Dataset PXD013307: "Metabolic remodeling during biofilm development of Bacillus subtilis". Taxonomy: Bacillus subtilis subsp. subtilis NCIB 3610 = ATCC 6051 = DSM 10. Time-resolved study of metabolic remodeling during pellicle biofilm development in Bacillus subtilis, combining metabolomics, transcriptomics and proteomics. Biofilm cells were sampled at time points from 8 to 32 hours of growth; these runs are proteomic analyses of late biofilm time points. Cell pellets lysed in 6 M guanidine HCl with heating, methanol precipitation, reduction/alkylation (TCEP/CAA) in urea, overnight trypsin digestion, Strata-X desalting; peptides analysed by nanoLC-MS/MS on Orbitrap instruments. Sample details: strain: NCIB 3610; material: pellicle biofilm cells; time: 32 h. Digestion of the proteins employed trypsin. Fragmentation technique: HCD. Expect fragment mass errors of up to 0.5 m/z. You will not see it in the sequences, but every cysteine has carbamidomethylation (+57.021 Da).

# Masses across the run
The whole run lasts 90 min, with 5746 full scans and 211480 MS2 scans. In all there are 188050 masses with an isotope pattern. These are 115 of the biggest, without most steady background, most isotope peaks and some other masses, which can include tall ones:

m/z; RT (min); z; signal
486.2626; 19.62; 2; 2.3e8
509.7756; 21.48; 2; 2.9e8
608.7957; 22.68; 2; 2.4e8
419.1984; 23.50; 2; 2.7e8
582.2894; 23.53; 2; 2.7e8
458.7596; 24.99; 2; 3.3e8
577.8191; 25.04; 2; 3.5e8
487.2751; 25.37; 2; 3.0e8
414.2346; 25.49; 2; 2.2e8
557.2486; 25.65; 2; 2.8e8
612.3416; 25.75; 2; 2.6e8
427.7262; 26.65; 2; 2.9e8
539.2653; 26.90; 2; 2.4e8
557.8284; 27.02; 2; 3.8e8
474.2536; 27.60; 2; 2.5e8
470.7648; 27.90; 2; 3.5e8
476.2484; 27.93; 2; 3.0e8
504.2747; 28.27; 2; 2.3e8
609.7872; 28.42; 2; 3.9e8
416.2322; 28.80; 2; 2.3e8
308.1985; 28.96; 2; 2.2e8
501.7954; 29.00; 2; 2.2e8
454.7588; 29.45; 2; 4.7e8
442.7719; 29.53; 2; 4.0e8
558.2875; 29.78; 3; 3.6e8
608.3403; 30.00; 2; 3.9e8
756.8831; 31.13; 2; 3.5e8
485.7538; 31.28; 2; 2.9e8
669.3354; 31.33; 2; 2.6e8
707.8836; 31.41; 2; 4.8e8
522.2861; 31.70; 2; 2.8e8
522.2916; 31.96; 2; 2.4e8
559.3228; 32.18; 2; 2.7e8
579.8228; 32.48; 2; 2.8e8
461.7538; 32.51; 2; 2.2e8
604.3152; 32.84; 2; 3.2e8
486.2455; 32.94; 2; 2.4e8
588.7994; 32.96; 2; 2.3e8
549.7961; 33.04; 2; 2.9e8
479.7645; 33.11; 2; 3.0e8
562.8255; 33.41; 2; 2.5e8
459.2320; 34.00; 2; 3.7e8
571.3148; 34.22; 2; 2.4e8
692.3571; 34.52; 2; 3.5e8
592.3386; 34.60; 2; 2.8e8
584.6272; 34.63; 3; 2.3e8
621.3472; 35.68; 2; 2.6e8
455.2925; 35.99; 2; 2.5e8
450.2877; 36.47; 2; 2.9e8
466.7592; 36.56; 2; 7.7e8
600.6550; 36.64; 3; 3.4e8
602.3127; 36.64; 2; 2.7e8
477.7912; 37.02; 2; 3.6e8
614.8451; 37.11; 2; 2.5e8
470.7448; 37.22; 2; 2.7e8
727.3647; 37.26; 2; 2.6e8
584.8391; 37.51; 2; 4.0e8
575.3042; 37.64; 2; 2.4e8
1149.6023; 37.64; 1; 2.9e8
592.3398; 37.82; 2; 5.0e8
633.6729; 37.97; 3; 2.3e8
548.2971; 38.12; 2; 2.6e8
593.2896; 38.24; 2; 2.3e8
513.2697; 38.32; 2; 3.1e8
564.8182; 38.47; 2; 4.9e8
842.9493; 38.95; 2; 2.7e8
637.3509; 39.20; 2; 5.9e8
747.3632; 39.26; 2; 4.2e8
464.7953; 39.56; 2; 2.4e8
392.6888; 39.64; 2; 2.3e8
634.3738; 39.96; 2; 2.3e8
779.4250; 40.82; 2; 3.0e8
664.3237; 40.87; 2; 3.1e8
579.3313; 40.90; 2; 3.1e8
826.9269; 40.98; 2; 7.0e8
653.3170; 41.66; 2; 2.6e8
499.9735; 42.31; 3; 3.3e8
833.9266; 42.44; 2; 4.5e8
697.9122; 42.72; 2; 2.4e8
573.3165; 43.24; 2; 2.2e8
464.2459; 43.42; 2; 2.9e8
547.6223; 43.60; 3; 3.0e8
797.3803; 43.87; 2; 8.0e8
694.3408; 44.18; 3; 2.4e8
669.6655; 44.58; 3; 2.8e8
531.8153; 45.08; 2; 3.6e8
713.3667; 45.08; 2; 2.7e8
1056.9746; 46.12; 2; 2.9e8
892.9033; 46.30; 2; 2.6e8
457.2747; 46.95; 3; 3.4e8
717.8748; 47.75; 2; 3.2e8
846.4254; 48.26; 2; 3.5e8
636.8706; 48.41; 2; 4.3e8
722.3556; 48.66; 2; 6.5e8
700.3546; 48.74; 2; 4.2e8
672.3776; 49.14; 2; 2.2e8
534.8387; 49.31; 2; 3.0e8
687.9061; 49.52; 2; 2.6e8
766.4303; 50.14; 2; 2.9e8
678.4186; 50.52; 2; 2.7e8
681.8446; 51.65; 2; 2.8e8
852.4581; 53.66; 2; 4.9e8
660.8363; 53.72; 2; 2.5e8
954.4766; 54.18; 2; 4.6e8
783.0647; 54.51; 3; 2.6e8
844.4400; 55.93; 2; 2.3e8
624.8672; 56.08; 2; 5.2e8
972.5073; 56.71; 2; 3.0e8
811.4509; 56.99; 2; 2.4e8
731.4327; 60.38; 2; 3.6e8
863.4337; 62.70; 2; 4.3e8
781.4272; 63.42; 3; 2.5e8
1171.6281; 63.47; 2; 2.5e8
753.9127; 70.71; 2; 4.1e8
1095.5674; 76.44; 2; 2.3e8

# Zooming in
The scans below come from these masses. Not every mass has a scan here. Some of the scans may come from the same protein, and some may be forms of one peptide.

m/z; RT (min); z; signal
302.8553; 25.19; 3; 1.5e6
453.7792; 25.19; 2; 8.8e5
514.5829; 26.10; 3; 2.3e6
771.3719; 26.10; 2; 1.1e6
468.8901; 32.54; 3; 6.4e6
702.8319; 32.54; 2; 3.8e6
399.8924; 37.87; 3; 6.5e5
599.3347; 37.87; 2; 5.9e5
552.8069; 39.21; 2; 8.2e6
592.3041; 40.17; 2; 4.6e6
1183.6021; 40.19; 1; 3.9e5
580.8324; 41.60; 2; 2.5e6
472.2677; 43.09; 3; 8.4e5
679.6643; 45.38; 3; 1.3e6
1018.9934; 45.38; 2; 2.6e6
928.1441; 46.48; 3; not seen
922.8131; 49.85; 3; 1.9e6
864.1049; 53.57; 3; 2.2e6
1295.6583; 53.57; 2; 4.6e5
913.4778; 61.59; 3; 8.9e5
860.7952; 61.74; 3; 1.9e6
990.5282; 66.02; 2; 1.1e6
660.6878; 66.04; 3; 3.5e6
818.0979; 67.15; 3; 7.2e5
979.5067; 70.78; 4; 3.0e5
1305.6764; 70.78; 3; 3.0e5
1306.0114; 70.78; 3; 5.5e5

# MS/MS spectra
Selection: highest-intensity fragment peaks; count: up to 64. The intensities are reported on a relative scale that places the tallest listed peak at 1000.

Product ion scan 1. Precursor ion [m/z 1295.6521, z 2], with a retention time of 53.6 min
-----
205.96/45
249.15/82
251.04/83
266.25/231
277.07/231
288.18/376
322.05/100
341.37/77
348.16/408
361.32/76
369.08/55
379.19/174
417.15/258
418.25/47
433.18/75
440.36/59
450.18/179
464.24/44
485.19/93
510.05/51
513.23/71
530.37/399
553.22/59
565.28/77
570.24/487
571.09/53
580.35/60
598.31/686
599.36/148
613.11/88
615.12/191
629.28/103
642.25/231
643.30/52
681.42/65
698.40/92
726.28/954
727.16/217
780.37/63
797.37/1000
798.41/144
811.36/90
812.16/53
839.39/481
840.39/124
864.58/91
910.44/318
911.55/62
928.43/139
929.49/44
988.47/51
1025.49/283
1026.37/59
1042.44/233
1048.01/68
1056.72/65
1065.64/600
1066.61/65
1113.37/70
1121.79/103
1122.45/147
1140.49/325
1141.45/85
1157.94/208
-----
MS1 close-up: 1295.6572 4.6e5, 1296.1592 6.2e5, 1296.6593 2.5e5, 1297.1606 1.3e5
Hits:
1. LYALHQLADDSTGYNMPAVLELR - 99%
Source protein: Plipastatin synthase subunit B (ppsB, P39846)
Explained peaks: a2 (249.15), b2 (277.07), y2 (288.18), b3 (348.16), y3 (417.15), y3 M+1 (418.25), a4 (433.18), y4-17 (513.23), y4 (530.37), a5 (570.24), b5-18 (580.35), b5 (598.31), b5 M+1 (599.36), y5 (629.28), a6 (698.40), b6 (726.28), b6 M+1 (727.16), y7-17 (780.37), y7 (797.37), y7 M+1 (798.41), a7 (811.36), b7 (839.39), b7 M+1 (840.39), b8 (910.44), b8 M+1 (911.55), y8 (928.43), y8 M+1 (929.49), b9 (1025.49), b9 M+1 (1026.37), y9 (1042.44), y19^2+ (1065.64), b10-18 (1122.45), b10 (1140.49), b10 M+1 (1141.45)

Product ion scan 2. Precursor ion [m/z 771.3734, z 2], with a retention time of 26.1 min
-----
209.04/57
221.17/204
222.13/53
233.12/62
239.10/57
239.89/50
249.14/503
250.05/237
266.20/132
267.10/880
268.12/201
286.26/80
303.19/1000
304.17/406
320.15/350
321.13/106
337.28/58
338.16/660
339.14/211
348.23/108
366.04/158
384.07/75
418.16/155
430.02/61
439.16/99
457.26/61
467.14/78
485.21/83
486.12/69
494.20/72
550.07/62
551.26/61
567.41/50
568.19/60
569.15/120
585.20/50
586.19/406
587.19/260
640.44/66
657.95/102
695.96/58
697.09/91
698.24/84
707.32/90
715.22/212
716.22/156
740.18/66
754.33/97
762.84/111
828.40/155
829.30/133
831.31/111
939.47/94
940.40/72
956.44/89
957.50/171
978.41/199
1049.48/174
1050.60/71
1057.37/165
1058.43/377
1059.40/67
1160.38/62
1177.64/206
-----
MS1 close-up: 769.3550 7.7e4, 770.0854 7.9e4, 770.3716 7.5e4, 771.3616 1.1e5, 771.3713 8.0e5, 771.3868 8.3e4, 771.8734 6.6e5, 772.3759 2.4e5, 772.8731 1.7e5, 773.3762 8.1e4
Hits:
1. EHAFTQIEPADQR - 99%
Source protein: Plipastatin synthase subunit B (ppsB, P39846)
Explained peaks: a2 (239.10), b2-18 (249.14), b2 (267.10), y2-17 (286.26), y2 (303.19), b3-18 (320.15), b3 (338.16), y3 (418.16), a4 (457.26), b4-18 (467.14), b4 (485.21), y5-17 or b5-17 (569.15), y5 or b5 (586.19), y6 (715.22), y7 (828.40), b8-17 or y8-17 (939.47), y8 or b8 (956.44), y9 (1057.37)

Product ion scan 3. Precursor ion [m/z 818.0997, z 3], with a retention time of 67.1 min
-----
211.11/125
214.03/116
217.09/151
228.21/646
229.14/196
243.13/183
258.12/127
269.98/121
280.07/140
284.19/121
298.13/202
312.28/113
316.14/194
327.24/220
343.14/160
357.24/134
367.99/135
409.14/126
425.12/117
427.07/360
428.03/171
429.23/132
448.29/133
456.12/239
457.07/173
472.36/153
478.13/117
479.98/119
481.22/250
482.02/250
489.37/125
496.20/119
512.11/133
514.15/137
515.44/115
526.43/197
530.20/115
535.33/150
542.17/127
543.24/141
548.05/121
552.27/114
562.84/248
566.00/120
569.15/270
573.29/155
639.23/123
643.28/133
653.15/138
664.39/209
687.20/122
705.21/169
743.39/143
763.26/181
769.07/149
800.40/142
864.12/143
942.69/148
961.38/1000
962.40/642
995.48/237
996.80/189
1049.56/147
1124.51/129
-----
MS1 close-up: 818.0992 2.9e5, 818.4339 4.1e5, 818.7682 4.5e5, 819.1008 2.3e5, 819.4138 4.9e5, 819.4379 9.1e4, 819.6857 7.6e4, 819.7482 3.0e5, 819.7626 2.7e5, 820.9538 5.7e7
Hits:
1. LNVELPLSEVFSYPTVESMAVK - 99%
Source protein: Plipastatin synthase subunit B (ppsB, P39846)
Explained peaks: b2 or y2-18 (228.21), b3 (327.24), y4 (448.29), b4 (456.12), y5 (535.33), b5-17 (552.27), y10^2+ (562.84), b5 (569.15), y6 (664.39), y7 (763.26), y17^2+ (942.69), y9 (961.38), y9 M+1 (962.40), b9 (995.48), y10 (1124.51)

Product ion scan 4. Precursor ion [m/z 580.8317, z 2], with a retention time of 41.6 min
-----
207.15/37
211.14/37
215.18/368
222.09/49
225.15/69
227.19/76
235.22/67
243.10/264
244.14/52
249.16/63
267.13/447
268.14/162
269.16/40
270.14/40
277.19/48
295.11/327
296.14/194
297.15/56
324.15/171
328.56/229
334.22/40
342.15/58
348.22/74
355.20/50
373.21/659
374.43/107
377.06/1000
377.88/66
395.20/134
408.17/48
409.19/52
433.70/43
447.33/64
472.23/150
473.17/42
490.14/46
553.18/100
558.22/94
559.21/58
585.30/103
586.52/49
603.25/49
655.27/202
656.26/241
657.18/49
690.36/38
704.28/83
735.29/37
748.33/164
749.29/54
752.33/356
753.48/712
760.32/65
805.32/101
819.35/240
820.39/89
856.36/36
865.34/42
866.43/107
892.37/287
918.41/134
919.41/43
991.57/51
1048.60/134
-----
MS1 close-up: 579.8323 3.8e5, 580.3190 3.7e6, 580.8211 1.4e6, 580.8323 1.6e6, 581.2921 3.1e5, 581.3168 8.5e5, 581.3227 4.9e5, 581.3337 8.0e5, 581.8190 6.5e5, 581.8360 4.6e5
Hits:
1. ELVAYIVPEK - 99%
Source protein: Plipastatin synthase subunit B (ppsB, P39846)
Explained peaks: a2 (215.18), b2-18 (225.15), b2 (243.10), b3-18 (324.15), b3 (342.15), y3-18 (355.20), y3 (373.21), b4-18 (395.20), y4 (472.23), y4 M+1 (473.17), b5-18 (558.22), y5 (585.30), y6 (748.33), y6 M+1 (749.29), y7 (819.35), y7 M+1 (820.39), y8 (918.41), y8 M+1 (919.41)

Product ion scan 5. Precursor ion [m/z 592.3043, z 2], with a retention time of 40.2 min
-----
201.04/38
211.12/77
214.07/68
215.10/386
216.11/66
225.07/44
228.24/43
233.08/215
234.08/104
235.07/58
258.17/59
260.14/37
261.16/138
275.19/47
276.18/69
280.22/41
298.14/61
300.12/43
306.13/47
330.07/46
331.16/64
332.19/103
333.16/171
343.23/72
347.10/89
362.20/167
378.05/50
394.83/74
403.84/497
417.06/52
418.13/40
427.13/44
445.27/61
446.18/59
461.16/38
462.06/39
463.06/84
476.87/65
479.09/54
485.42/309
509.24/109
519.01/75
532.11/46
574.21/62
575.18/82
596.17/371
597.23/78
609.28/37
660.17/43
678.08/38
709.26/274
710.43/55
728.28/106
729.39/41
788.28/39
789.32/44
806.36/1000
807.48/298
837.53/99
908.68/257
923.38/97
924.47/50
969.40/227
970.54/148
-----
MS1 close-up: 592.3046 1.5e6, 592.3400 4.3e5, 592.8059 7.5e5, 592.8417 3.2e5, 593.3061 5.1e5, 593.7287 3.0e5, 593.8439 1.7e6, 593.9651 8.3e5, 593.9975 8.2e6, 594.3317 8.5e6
Hits:
1. DVYPLSFSQK - 99%
Source protein: Plipastatin synthase subunit B (ppsB, P39846)
Explained peaks: b2 (215.10), y2-17 (258.17), y2 (275.19), y3 (362.20), b3 (378.05), y7^2+ (403.84), y8^2+ (485.42), y4 (509.24), y5 (596.17), y5 M+1 (597.23), y6 (709.26), y6 M+1 (710.43), y7-18 (788.28), y7-17 (789.32), y7 (806.36), y7 M+1 (807.48), y8 (969.40), y8 M+1 (970.54)

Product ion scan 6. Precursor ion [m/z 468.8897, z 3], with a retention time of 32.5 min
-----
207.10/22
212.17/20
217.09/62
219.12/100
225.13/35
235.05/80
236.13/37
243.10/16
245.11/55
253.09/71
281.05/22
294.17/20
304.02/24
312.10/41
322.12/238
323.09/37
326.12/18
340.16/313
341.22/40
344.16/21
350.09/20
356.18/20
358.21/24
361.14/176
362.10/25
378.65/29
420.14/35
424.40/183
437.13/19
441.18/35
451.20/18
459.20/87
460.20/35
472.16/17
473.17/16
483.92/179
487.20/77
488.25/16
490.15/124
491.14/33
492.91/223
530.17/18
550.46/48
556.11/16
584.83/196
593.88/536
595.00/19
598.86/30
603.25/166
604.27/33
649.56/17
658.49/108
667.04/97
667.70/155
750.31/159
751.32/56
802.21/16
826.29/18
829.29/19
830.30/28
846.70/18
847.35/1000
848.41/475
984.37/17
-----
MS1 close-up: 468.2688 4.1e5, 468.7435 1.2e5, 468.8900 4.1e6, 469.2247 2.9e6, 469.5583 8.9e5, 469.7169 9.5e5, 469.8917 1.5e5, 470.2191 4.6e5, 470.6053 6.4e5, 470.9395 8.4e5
Hits:
1. AFSDHPFLEGER - 99%
Source protein: Plipastatin synthase subunit B (ppsB, P39846)
Explained peaks: b2 (219.12), y2 (304.02), y3-17 (344.16), y3 (361.14), y3 M+1 (362.10), y7^2+ (424.40), y8-18^2+ (483.92), y4 (490.15), y4 M+1 (491.14), y8^2+ (492.91), y9^2+ (550.46), y10-18^2+ (584.83), y10^2+ (593.88), y5 (603.25), y5 M+1 (604.27), y11-18^2+ (658.49), y11^2+ (667.70), y6 (750.31), y6 M+1 (751.32), y7-17 (830.30), y7 (847.35), y7 M+1 (848.41)

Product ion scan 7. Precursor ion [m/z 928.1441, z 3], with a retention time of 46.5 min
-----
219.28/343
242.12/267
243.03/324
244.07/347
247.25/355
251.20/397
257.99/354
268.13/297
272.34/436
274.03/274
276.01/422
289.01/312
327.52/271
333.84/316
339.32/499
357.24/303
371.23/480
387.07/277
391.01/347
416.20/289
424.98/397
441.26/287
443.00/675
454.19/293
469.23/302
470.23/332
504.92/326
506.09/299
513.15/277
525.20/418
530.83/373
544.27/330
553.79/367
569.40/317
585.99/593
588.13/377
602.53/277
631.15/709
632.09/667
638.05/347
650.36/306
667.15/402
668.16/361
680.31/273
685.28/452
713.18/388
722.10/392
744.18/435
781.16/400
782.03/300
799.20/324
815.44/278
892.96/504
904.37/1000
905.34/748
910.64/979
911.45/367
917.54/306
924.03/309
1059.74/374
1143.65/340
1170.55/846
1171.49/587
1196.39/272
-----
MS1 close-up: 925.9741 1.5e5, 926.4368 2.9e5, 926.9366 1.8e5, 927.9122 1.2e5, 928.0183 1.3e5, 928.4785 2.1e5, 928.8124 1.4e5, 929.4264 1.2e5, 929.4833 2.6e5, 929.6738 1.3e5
Hits:
1. VFVLHGNQM(+15.99)QPIGAAGELCISGAGLAR - 90%
Source protein: Plipastatin synthase subunit B (ppsB, P39846)
Explained peaks: b6^2+ (327.52), y4 (416.20), b4-18 (441.26), y6 (544.27), y12^2+ (602.53), y7 (631.15), y13^2+ (638.05), y8 (744.18), y9 (904.37), b10 (1170.55), b10 M+1 (1171.49)

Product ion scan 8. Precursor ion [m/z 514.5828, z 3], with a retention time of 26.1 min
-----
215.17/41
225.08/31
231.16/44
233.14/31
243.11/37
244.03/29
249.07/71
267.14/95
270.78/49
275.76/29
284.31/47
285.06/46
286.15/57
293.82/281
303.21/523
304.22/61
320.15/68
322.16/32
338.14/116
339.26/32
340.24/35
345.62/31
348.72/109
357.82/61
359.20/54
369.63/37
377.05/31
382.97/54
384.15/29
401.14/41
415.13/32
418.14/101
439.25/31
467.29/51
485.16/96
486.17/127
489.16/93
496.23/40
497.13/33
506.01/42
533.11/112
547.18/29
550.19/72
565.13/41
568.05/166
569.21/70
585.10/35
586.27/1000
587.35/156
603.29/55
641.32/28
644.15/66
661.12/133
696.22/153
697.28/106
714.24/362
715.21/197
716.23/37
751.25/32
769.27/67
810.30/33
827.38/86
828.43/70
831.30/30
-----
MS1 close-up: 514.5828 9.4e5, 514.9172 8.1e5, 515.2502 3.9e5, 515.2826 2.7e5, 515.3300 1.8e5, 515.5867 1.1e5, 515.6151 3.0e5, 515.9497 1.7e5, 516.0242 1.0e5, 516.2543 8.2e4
Same neutral mass as scan 2, at another charge and at about the same time. Recurring here: scan 2's b2, b3, b4, y2 and y3.
Hits:
1. EHAFTQIEPADQR - 99%
Source protein: Plipastatin synthase subunit B (ppsB, P39846)
Explained peaks: b2-18 (249.07), b2 (267.14), y2-17 (286.15), b5^2+ or y5^2+ (293.82), y2 (303.21), b3-18 (320.15), b3 (338.14), b6-18^2+ (348.72), y3-17 (401.14), y3 (418.14), b4 (485.16), y4 (489.16), y5 or b5 (586.27), b6 (714.24), b6 M+1 (715.21), b7 (827.38)

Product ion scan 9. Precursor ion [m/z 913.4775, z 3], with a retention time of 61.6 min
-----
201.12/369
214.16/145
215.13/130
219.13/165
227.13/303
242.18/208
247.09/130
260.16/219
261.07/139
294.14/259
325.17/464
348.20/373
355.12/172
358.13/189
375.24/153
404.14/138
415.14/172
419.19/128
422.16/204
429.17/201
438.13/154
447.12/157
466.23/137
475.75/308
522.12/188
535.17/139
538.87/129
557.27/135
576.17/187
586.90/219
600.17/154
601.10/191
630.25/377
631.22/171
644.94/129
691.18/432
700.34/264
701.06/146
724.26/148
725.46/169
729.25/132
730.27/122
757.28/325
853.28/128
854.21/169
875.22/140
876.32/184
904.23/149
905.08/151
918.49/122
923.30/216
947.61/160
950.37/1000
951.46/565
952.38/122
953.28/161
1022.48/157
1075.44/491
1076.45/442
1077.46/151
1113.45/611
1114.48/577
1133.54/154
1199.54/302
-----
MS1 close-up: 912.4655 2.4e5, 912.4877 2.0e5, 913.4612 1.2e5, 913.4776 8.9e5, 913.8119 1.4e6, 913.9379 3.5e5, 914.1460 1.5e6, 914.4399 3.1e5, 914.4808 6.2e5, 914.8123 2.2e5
Hits:
1. TVFVLDRDEPVQIIYPEMAFDLK - 99%
Source protein: Plipastatin synthase subunit B (ppsB, P39846)
Explained peaks: b2 (201.12), y2-18 (242.18), y2 (260.16), b3 (348.20), y3-17 (358.13), y3 (375.24), a4 (419.19), b4-18 (429.17), b4 (447.12), y8^2+ (475.75), y4 (522.12), y9^2+ (557.27), b10^2+ (586.90), b12^2+ (700.34), y6 (724.26), y12-18^2+ (725.46), b13^2+ (757.28), y7 (853.28), a8 (918.49), y8 (950.37), y8 M+1 (951.46), b9 (1075.44), y9 (1113.45)

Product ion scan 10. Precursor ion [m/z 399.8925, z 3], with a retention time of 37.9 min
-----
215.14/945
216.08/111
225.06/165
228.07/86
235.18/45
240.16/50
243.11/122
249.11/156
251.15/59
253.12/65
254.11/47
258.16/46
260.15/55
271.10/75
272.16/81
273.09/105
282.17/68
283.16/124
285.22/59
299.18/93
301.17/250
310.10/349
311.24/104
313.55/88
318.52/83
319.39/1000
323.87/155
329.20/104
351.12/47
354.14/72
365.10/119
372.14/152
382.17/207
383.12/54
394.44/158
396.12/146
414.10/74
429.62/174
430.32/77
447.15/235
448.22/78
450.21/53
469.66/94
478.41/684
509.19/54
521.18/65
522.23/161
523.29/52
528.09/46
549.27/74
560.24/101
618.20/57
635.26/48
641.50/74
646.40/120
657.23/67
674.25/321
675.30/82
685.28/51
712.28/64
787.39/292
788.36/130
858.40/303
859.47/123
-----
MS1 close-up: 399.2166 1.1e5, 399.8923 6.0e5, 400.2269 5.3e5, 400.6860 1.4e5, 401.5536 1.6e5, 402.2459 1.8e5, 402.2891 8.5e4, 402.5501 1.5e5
Hits:
1. ELPALNLHYK - 99%
Source protein: Plipastatin synthase subunit B (ppsB, P39846)
Explained peaks: a2 (215.14), b2-18 (225.06), b2 (243.11), y2 (310.10), y8^3+ or b6^2+ (319.39), y7^2+ (429.62), y3 (447.15), y3 M+1 (448.22), y8^2+ (478.41), y4 (560.24), y5-17 (657.23), y5 (674.25), y5 M+1 (675.30), y6 (787.39), y6 M+1 (788.36), y7 (858.40), y7 M+1 (859.47)

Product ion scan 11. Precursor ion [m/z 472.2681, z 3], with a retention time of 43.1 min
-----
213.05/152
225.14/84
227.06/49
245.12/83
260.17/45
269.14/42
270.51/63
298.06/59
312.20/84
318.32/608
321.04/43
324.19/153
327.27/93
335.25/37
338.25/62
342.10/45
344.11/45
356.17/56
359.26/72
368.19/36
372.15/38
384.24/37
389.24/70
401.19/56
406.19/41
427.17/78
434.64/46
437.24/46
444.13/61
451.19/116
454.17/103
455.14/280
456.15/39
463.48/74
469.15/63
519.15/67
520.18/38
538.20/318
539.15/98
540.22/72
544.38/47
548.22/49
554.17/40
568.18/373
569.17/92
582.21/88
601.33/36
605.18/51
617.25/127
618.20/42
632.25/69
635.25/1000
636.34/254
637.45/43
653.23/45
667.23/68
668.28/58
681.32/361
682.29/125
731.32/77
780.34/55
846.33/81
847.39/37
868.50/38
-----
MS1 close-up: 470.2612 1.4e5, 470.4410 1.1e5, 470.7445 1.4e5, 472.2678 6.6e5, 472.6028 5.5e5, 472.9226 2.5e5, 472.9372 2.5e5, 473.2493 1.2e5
Hits:
1. VSHMIIVPSLYR - 50%
2. VSHMLIVPSLYR - 50%
Source protein: Plipastatin synthase subunit B (ppsB, P39846)
Explained peaks under the best match: y5^2+ (318.32), b3 (324.19), y2 (338.25), y3 (451.19), b4 (455.14), b4 M+1 (456.15), y4 (538.20), b5 (568.18), b5 M+1 (569.17), y5-18 (617.25), y5-18 M+1 (618.20), y5 (635.25), y5 M+1 (636.34), b6 (681.32), b6 M+1 (682.29), b7 (780.34)

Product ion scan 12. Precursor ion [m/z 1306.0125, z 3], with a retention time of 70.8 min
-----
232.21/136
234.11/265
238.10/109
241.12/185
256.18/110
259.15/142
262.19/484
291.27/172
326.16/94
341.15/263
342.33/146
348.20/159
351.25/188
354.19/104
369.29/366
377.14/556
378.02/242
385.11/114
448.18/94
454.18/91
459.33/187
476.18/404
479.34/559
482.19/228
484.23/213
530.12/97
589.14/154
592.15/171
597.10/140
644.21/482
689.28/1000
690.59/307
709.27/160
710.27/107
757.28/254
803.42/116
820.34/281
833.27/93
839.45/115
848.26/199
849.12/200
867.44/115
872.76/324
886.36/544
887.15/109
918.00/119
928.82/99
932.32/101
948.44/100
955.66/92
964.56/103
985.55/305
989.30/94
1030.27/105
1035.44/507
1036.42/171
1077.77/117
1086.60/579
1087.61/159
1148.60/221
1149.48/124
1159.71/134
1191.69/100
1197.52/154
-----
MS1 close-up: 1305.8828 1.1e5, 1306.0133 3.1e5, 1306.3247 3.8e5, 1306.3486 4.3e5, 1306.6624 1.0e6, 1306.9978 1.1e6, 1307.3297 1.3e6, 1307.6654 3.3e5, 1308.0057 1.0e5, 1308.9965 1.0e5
Hits:
1. GNSLPDLYQHLAGTLPSYMIPASIINISQMPLTSSGK via the M+1 peak - 85%
2. other - 15%
Source protein: Plipastatin synthase subunit B (ppsB, P39846)
Explained peaks: b3-18 (241.12), b3 (259.15), y3 (291.27), b4-18 (354.19), y5 (479.34), y6 (592.15), y7 (689.28), y8-17 (803.42), y8 (820.34), b16^2+ (839.45), y17^2+ (872.76), y18^2+ (928.82), y9 (948.44), b18^2+ (964.56), b19^2+ (1030.27), y10 (1035.44), y10 M+1 (1036.42), b20^2+ (1086.60), y11 (1148.60), y11 M+1 (1149.48)

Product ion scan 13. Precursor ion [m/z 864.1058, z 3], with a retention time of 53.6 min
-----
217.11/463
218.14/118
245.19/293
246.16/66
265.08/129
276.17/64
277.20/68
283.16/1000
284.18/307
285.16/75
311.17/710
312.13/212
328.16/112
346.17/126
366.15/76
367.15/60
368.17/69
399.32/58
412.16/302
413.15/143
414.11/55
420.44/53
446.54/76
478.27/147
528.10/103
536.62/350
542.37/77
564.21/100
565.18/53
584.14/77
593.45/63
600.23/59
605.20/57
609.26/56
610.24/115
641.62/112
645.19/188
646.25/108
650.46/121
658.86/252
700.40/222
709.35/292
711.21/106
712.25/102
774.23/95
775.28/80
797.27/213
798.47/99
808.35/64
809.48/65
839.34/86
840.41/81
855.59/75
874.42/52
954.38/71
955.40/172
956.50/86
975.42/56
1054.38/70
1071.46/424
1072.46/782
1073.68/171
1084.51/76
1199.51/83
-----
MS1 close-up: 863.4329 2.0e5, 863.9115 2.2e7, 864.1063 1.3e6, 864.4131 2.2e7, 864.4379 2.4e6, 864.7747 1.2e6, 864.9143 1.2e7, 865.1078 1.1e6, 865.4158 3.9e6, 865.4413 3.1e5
The same neutral mass as scan 1, at another charge and at about the same time. Recurring here: scan 1's b2, b7 and y7.
Hits:
1. LYALHQLADDSTGYNMPAVLELR - 90%
Source protein: Plipastatin synthase subunit B (ppsB, P39846)
Explained peaks: b2 (277.20), b7^2+ (420.44), y6 (700.40), b6-17 (709.35), y7 (797.27), b7 (839.34)

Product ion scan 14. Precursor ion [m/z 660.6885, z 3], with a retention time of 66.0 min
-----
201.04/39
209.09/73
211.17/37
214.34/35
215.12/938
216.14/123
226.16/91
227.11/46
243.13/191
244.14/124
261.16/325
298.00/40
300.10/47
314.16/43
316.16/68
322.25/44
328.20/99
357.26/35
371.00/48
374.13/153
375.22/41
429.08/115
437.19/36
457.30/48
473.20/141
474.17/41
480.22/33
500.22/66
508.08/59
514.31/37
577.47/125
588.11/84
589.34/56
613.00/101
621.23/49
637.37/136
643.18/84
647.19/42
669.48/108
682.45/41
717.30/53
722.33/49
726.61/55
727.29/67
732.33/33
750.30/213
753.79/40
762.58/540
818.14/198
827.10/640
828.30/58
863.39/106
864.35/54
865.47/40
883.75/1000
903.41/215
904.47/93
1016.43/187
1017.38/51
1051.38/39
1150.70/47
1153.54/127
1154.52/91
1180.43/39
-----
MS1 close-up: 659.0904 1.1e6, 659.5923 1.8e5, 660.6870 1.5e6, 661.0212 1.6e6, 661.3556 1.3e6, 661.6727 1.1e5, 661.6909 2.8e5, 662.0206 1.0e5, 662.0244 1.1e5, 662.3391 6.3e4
Hits:
1. TLIEADLAHIWEDVLNK - 99%
Source protein: Plipastatin synthase subunit B (ppsB, P39846)
Explained peaks: b2 (215.12), y2-18 (243.13), y2 (261.16), a3 (300.10), b3 (328.20), y3 (374.13), y3 M+1 (375.22), b4 (457.30), y4 (473.20), y4 M+1 (474.17), y9^2+ (577.47), y5 (588.11), y10^2+ (613.00), b6 (643.18), y11^2+ (669.48), y6 (717.30), y13^2+ (762.58), y14-18^2+ (818.14), y14^2+ (827.10), y15^2+ (883.75), y7 (903.41), y7 M+1 (904.47), y8 (1016.43), y8 M+1 (1017.38), y9 (1153.54), y9 M+1 (1154.52)

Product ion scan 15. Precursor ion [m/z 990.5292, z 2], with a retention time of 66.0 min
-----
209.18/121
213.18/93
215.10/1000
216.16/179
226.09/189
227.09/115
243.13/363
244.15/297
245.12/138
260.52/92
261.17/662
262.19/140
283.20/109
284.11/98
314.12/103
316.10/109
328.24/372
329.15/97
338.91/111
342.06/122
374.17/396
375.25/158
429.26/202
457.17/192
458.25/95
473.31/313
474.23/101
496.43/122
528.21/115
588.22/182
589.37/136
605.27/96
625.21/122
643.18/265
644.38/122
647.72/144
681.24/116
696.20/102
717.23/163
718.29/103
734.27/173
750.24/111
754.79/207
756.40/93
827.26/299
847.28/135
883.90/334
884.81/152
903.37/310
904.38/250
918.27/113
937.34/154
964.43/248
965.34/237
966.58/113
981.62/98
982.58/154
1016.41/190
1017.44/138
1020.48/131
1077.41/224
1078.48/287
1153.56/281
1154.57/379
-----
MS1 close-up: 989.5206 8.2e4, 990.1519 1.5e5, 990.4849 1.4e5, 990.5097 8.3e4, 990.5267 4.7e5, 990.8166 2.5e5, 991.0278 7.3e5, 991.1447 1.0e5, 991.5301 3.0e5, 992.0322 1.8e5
The same neutral mass as scan 14, in a different charge state and at about the same time. Shared peaks include that scan's y3, y4, y5, y6, y7, y8, y9 and y15^2+.
Hits:
1. TLIEADLAHIWEDVLNK - 99%
Source protein: Plipastatin synthase subunit B (ppsB, P39846)
Explained peaks: b2 (215.10), y2-18 (243.13), y2 (261.17), b3 (328.24), y3 (374.17), a4 (429.26), b4 (457.17), y4 (473.31), y4 M+1 (474.23), b5 (528.21), y5 (588.22), b6-18 (625.21), b6 (643.18), y6 (717.23), b7 (756.40), y15^2+ (883.90), y7 (903.37), b9 (964.43), precursor-18^2+ (981.62), y8 (1016.41), y8 M+1 (1017.44), y9 (1153.56)

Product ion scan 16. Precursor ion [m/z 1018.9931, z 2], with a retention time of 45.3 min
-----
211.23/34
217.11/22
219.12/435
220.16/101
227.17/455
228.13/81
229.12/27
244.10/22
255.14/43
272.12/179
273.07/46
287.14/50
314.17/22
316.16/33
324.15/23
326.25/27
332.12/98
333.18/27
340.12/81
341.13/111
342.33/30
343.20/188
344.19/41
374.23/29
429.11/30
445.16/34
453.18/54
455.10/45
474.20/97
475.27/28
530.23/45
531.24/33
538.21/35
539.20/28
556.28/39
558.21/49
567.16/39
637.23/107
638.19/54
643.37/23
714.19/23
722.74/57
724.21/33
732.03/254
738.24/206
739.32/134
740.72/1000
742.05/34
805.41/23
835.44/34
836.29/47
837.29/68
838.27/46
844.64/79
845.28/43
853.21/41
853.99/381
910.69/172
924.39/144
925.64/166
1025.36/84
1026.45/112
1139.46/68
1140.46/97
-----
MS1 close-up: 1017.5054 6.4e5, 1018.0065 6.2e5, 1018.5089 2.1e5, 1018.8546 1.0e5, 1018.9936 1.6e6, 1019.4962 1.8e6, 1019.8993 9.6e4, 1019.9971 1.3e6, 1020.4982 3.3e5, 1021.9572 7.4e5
Hits:
1. FALPEPENNTSVTYMAPR - 99%
Source protein: Plipastatin synthase subunit B (ppsB, P39846)
Explained peaks: b2 (219.12), y2-17 (255.14), y2 (272.12), b3-18 (314.17), b3 (332.12), y3 (343.20), b4 (429.11), y4 (474.20), y4 M+1 (475.27), a5 (530.23), b5 (558.21), y5 or b6-18 (637.23), y6 (738.24), y13^2+ (740.72), y7 (837.29), y7 M+1 (838.27), y8 (924.39), y9 (1025.36), y10 (1139.46)

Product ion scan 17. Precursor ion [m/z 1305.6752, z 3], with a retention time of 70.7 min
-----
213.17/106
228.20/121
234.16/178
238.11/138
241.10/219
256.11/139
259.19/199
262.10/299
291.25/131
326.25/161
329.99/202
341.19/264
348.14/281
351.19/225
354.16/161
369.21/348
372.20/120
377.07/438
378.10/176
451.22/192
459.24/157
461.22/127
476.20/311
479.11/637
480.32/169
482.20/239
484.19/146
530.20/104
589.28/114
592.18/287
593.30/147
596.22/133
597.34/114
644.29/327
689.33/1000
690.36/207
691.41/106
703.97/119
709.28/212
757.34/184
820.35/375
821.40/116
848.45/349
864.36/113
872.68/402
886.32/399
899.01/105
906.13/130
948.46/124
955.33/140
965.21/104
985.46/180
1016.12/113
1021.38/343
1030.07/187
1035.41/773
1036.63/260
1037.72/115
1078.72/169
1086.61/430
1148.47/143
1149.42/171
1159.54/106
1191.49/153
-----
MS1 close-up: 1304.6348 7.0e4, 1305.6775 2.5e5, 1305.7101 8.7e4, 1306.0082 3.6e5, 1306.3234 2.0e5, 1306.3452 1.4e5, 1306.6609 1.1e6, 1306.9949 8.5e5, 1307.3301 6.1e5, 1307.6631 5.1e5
Hits:
1. GNSLPDLYQHLAGTLPSYMIPASIINISQMPLTSSGK - 90%
Source protein: Plipastatin synthase subunit B (ppsB, P39846)
Explained peaks: b3-18 (241.10), b4-18 (354.16), b4 (372.20), y4 (378.10), b5-18 (451.22), y5 (479.11), y6 (592.18), y6 M+1 (593.30), y7 (689.33), y7 M+1 (690.36), y8 (820.35), y8 M+1 (821.40), y17^2+ (872.68), y9 (948.46), b19-18^2+ or b19-17^2+ (1021.38), b19^2+ (1030.07), y10 (1035.41), b20^2+ (1086.61), y11 (1148.47)

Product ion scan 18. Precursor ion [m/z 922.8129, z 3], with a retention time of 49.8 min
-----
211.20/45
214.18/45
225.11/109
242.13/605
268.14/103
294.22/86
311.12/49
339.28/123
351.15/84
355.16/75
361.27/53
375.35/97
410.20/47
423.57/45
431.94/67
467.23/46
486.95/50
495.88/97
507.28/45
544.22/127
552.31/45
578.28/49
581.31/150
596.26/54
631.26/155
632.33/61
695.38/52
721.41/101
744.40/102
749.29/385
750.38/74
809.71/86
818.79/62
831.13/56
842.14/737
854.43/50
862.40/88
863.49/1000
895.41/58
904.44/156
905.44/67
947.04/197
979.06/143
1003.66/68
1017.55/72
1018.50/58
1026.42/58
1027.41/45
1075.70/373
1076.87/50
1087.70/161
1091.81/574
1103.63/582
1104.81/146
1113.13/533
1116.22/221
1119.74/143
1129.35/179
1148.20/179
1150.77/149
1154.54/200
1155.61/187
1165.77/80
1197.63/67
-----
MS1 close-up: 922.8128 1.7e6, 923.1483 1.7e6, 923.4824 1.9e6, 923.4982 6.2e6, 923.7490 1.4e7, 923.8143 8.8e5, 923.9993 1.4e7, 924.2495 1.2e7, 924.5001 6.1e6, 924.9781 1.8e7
Compared with scan 7, the neutral mass is about 15.99 Da lighter. Recurring here: scan 7's y6, y7, y8 and y9.
Hits:
1. VFVLHGNQMQPIGAAGELCISGAGLAR - 90%
Source protein: Plipastatin synthase subunit B (ppsB, P39846)
Explained peaks: y6 (544.22), b5 (596.26), y7 (631.26), y7 M+1 (632.33), y8 (744.40), b7-18 or y16-18^2+ (749.29), b8 (895.41), y9 (904.44), y9 M+1 (905.44), y10 (1017.55), y10 M+1 (1018.50), b9 (1026.42), b9 M+1 (1027.41), b10 or y23^2+ (1154.54)

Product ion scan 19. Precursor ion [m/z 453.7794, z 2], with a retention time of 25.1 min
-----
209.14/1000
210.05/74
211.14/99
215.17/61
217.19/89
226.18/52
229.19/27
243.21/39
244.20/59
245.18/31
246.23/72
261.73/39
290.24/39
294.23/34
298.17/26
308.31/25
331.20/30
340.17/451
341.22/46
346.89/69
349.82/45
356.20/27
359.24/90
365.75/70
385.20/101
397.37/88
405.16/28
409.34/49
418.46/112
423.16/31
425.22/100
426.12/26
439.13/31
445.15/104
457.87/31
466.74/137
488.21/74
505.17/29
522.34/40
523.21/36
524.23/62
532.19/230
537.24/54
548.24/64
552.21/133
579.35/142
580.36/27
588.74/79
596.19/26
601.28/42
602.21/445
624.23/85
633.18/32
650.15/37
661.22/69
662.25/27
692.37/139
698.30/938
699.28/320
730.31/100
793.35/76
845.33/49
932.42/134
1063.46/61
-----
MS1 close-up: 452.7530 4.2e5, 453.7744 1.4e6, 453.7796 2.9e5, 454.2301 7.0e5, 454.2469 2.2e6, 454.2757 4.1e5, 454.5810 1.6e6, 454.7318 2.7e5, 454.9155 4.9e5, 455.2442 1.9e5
Hits:
1. ITIGHPIR - 90%
Source protein: Plipastatin synthase subunit B (ppsB, P39846)
Explained peaks: b2 (215.17), y5^2+ (290.24), y3 or b4 (385.20), y7^2+ (397.37), y5 (579.35), y5 M+1 (580.36), b6-18 (601.28), y6 (692.37), y7 (793.35)

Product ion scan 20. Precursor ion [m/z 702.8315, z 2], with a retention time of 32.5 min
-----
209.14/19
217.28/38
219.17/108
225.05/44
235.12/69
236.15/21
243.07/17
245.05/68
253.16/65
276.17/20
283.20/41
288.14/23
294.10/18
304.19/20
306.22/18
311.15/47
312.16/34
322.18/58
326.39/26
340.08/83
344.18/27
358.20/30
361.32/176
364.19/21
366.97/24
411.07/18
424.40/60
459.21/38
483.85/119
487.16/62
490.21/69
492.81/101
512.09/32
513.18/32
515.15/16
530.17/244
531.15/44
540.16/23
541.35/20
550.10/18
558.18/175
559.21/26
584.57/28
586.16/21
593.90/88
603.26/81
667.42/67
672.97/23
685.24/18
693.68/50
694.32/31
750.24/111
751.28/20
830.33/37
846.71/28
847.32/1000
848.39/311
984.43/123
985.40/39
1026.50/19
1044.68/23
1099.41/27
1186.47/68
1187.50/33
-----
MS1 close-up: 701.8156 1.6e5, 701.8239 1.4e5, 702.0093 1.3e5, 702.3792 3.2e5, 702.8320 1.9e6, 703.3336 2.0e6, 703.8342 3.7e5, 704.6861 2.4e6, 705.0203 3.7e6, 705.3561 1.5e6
Same neutral mass as scan 6, in a different charge state and at about the same time. Recurring here: scan 6's y3, y4, y5, y6, y7, y8^2+, y10^2+ and y11^2+.
Hits:
1. AFSDHPFLEGER - 99%
Source protein: Plipastatin synthase subunit B (ppsB, P39846)
Explained peaks: b2 (219.17), b3-18 (288.14), y2 (304.19), y3-17 (344.18), y3 (361.32), y8-18^2+ (483.85), y4 (490.21), y8^2+ (492.81), a5 (530.17), b5-18 (540.16), b5 (558.18), b5 M+1 (559.21), y5-17 (586.16), y10^2+ (593.90), y5 (603.26), y11^2+ (667.42), y6 (750.24), y6 M+1 (751.28), y7-17 (830.33), y7 (847.32), y7 M+1 (848.39), y8 (984.43), y8 M+1 (985.40), b9-18 (1026.50), y9 (1099.41), y10 (1186.47), y10 M+1 (1187.50)

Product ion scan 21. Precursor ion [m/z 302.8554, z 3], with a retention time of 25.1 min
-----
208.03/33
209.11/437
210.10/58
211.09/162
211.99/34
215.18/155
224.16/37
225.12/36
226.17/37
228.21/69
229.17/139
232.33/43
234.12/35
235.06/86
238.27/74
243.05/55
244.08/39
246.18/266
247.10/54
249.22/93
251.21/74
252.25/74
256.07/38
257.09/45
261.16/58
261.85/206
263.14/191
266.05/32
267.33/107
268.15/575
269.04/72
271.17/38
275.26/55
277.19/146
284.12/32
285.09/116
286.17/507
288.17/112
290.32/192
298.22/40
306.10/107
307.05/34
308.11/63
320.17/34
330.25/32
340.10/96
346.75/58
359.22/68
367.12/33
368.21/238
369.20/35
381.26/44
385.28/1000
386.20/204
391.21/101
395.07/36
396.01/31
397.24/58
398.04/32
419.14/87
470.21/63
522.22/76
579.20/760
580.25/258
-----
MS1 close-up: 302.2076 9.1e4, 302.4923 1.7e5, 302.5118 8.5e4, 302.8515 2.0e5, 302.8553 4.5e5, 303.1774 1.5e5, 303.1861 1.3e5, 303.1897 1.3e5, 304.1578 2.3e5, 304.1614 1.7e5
Hits:
1. ITIGHPIR - 99%
Source protein: Plipastatin synthase subunit B (ppsB, P39846)
Explained peaks: b2 (215.18), y4^2+ or b5^2+ (261.85), y2 (288.17), y5^2+ (290.32), y3-17 (368.21), y3-17 M+1 (369.20), y3 or b4 (385.28)

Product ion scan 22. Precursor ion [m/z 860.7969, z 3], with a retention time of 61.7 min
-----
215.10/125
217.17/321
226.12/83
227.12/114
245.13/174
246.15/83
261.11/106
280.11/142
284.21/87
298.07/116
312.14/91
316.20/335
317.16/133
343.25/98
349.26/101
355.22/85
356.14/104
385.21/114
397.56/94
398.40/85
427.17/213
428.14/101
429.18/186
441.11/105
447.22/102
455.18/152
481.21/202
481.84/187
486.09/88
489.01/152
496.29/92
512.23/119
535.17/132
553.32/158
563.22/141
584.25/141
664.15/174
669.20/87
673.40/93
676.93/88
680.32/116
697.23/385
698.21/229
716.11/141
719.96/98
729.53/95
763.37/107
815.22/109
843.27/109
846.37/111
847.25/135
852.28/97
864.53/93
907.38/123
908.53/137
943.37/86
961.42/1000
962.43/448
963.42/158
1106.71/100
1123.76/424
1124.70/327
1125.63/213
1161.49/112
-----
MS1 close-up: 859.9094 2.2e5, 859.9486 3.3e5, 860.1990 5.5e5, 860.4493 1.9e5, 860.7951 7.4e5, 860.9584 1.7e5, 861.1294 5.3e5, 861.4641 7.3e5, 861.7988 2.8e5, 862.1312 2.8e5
Compared with scan 3, the neutral mass is about 128.09 Da heavier. Recurring here: scan 3's y5, y6, y7 and y9. Shifted by that mass: scan 3's b3 to 455.18 (b4 here), b4 to 584.25 (b5 here), b5 to 697.23 (b6 here).
Hits:
1. KLNVELPLSEVFSYPTVESMAVK - 99%
Source protein: Plipastatin synthase subunit B (ppsB, P39846)
Explained peaks: b6^2+ (349.26), b3 (356.14), b4 (455.18), y5 (535.17), b5 (584.25), y6 (664.15), b6-17 or y12^2+ (680.32), b6 (697.23), b6 M+1 (698.21), y13^2+ (729.53), y7 (763.37), y8-18 (846.37), y8 (864.53), b8 (907.38), y9-18 (943.37), y9 (961.42), y9 M+1 (962.43), b10 or b20-18^2+ (1123.76)

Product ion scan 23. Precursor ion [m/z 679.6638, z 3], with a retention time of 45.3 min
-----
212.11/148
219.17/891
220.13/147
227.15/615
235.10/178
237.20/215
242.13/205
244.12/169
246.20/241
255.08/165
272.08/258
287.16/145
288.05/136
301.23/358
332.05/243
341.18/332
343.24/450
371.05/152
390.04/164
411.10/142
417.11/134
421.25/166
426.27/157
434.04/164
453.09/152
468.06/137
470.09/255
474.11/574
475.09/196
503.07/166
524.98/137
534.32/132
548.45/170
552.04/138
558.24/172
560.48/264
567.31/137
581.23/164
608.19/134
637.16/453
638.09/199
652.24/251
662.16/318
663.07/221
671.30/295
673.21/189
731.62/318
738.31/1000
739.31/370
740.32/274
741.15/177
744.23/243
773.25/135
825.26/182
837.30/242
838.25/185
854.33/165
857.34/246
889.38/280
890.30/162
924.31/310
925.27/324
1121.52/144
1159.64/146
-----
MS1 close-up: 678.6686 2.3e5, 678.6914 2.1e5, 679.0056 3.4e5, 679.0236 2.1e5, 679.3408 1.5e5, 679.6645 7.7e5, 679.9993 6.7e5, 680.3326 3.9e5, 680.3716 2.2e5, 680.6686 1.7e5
Same neutral mass as scan 16, at another charge and at about the same time. Recurring here: that scan's b3, b5, y2, y3, y4, y6, y7 and y8.
Hits:
1. FALPEPENNTSVTYMAPR - 99%
Source protein: Plipastatin synthase subunit B (ppsB, P39846)
Explained peaks: y2-17 (255.08), y2 (272.08), b3 (332.05), y3 (343.24), b4-18 (411.10), y4 (474.11), y4 M+1 (475.09), b5 (558.24), y5 (637.16), y5 M+1 (638.09), y6 (738.31), y6 M+1 (739.31), b14-18^2+ (773.25), y7 (837.30), y8 (924.31)

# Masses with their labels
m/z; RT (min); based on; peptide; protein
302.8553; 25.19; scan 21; ITIGHPIR; ppsB
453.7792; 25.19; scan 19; ITIGHPIR; ppsB
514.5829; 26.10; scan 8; EHAFTQIEPADQR; ppsB
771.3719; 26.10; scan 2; EHAFTQIEPADQR; ppsB
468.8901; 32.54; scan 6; AFSDHPFLEGER; ppsB
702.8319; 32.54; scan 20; AFSDHPFLEGER; ppsB
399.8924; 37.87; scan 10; ELPALNLHYK; ppsB
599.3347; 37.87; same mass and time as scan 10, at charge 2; ELPALNLHYK; ppsB
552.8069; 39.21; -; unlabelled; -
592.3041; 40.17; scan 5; DVYPLSFSQK; ppsB
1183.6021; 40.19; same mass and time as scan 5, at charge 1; DVYPLSFSQK; ppsB
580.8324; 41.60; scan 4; ELVAYIVPEK; ppsB
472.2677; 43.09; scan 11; VSHMIIVPSLYR (I or L uncertain); ppsB
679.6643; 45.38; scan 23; FALPEPENNTSVTYMAPR; ppsB
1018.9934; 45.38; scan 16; FALPEPENNTSVTYMAPR; ppsB
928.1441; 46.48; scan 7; VFVLHGNQM(+15.99)QPIGAAGELCISGAGLAR; ppsB
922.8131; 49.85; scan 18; VFVLHGNQMQPIGAAGELCISGAGLAR; ppsB
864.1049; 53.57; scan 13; LYALHQLADDSTGYNMPAVLELR; ppsB
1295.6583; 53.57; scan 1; LYALHQLADDSTGYNMPAVLELR; ppsB
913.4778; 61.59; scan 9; TVFVLDRDEPVQIIYPEMAFDLK; ppsB
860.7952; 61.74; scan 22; KLNVELPLSEVFSYPTVESMAVK; ppsB
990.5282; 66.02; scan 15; TLIEADLAHIWEDVLNK; ppsB
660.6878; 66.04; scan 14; TLIEADLAHIWEDVLNK; ppsB
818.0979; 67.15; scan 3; LNVELPLSEVFSYPTVESMAVK; ppsB
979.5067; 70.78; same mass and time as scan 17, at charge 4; GNSLPDLYQHLAGTLPSYMIPASIINISQMPLTSSGK; ppsB
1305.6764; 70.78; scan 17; GNSLPDLYQHLAGTLPSYMIPASIINISQMPLTSSGK; ppsB
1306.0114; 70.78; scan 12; GNSLPDLYQHLAGTLPSYMIPASIINISQMPLTSSGK via the M+1 peak; ppsB

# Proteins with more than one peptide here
- Scans 1, 2, 3, 4, 5, 6, 7, 8, 9, 10, 11, 12, 13, 14, 15, 16, 17, 18, 19, 20, 21, 22 and 23: 15 peptides of Plipastatin synthase subunit B (ppsB, P39846). These scans cover residues 699-710, 776-783, 787-813, 825-836, 900-946, 950-984, 1013-1035, 1041-1063, 1065-1087, 1111-1133 and 1205-1214 of its 2560 residues.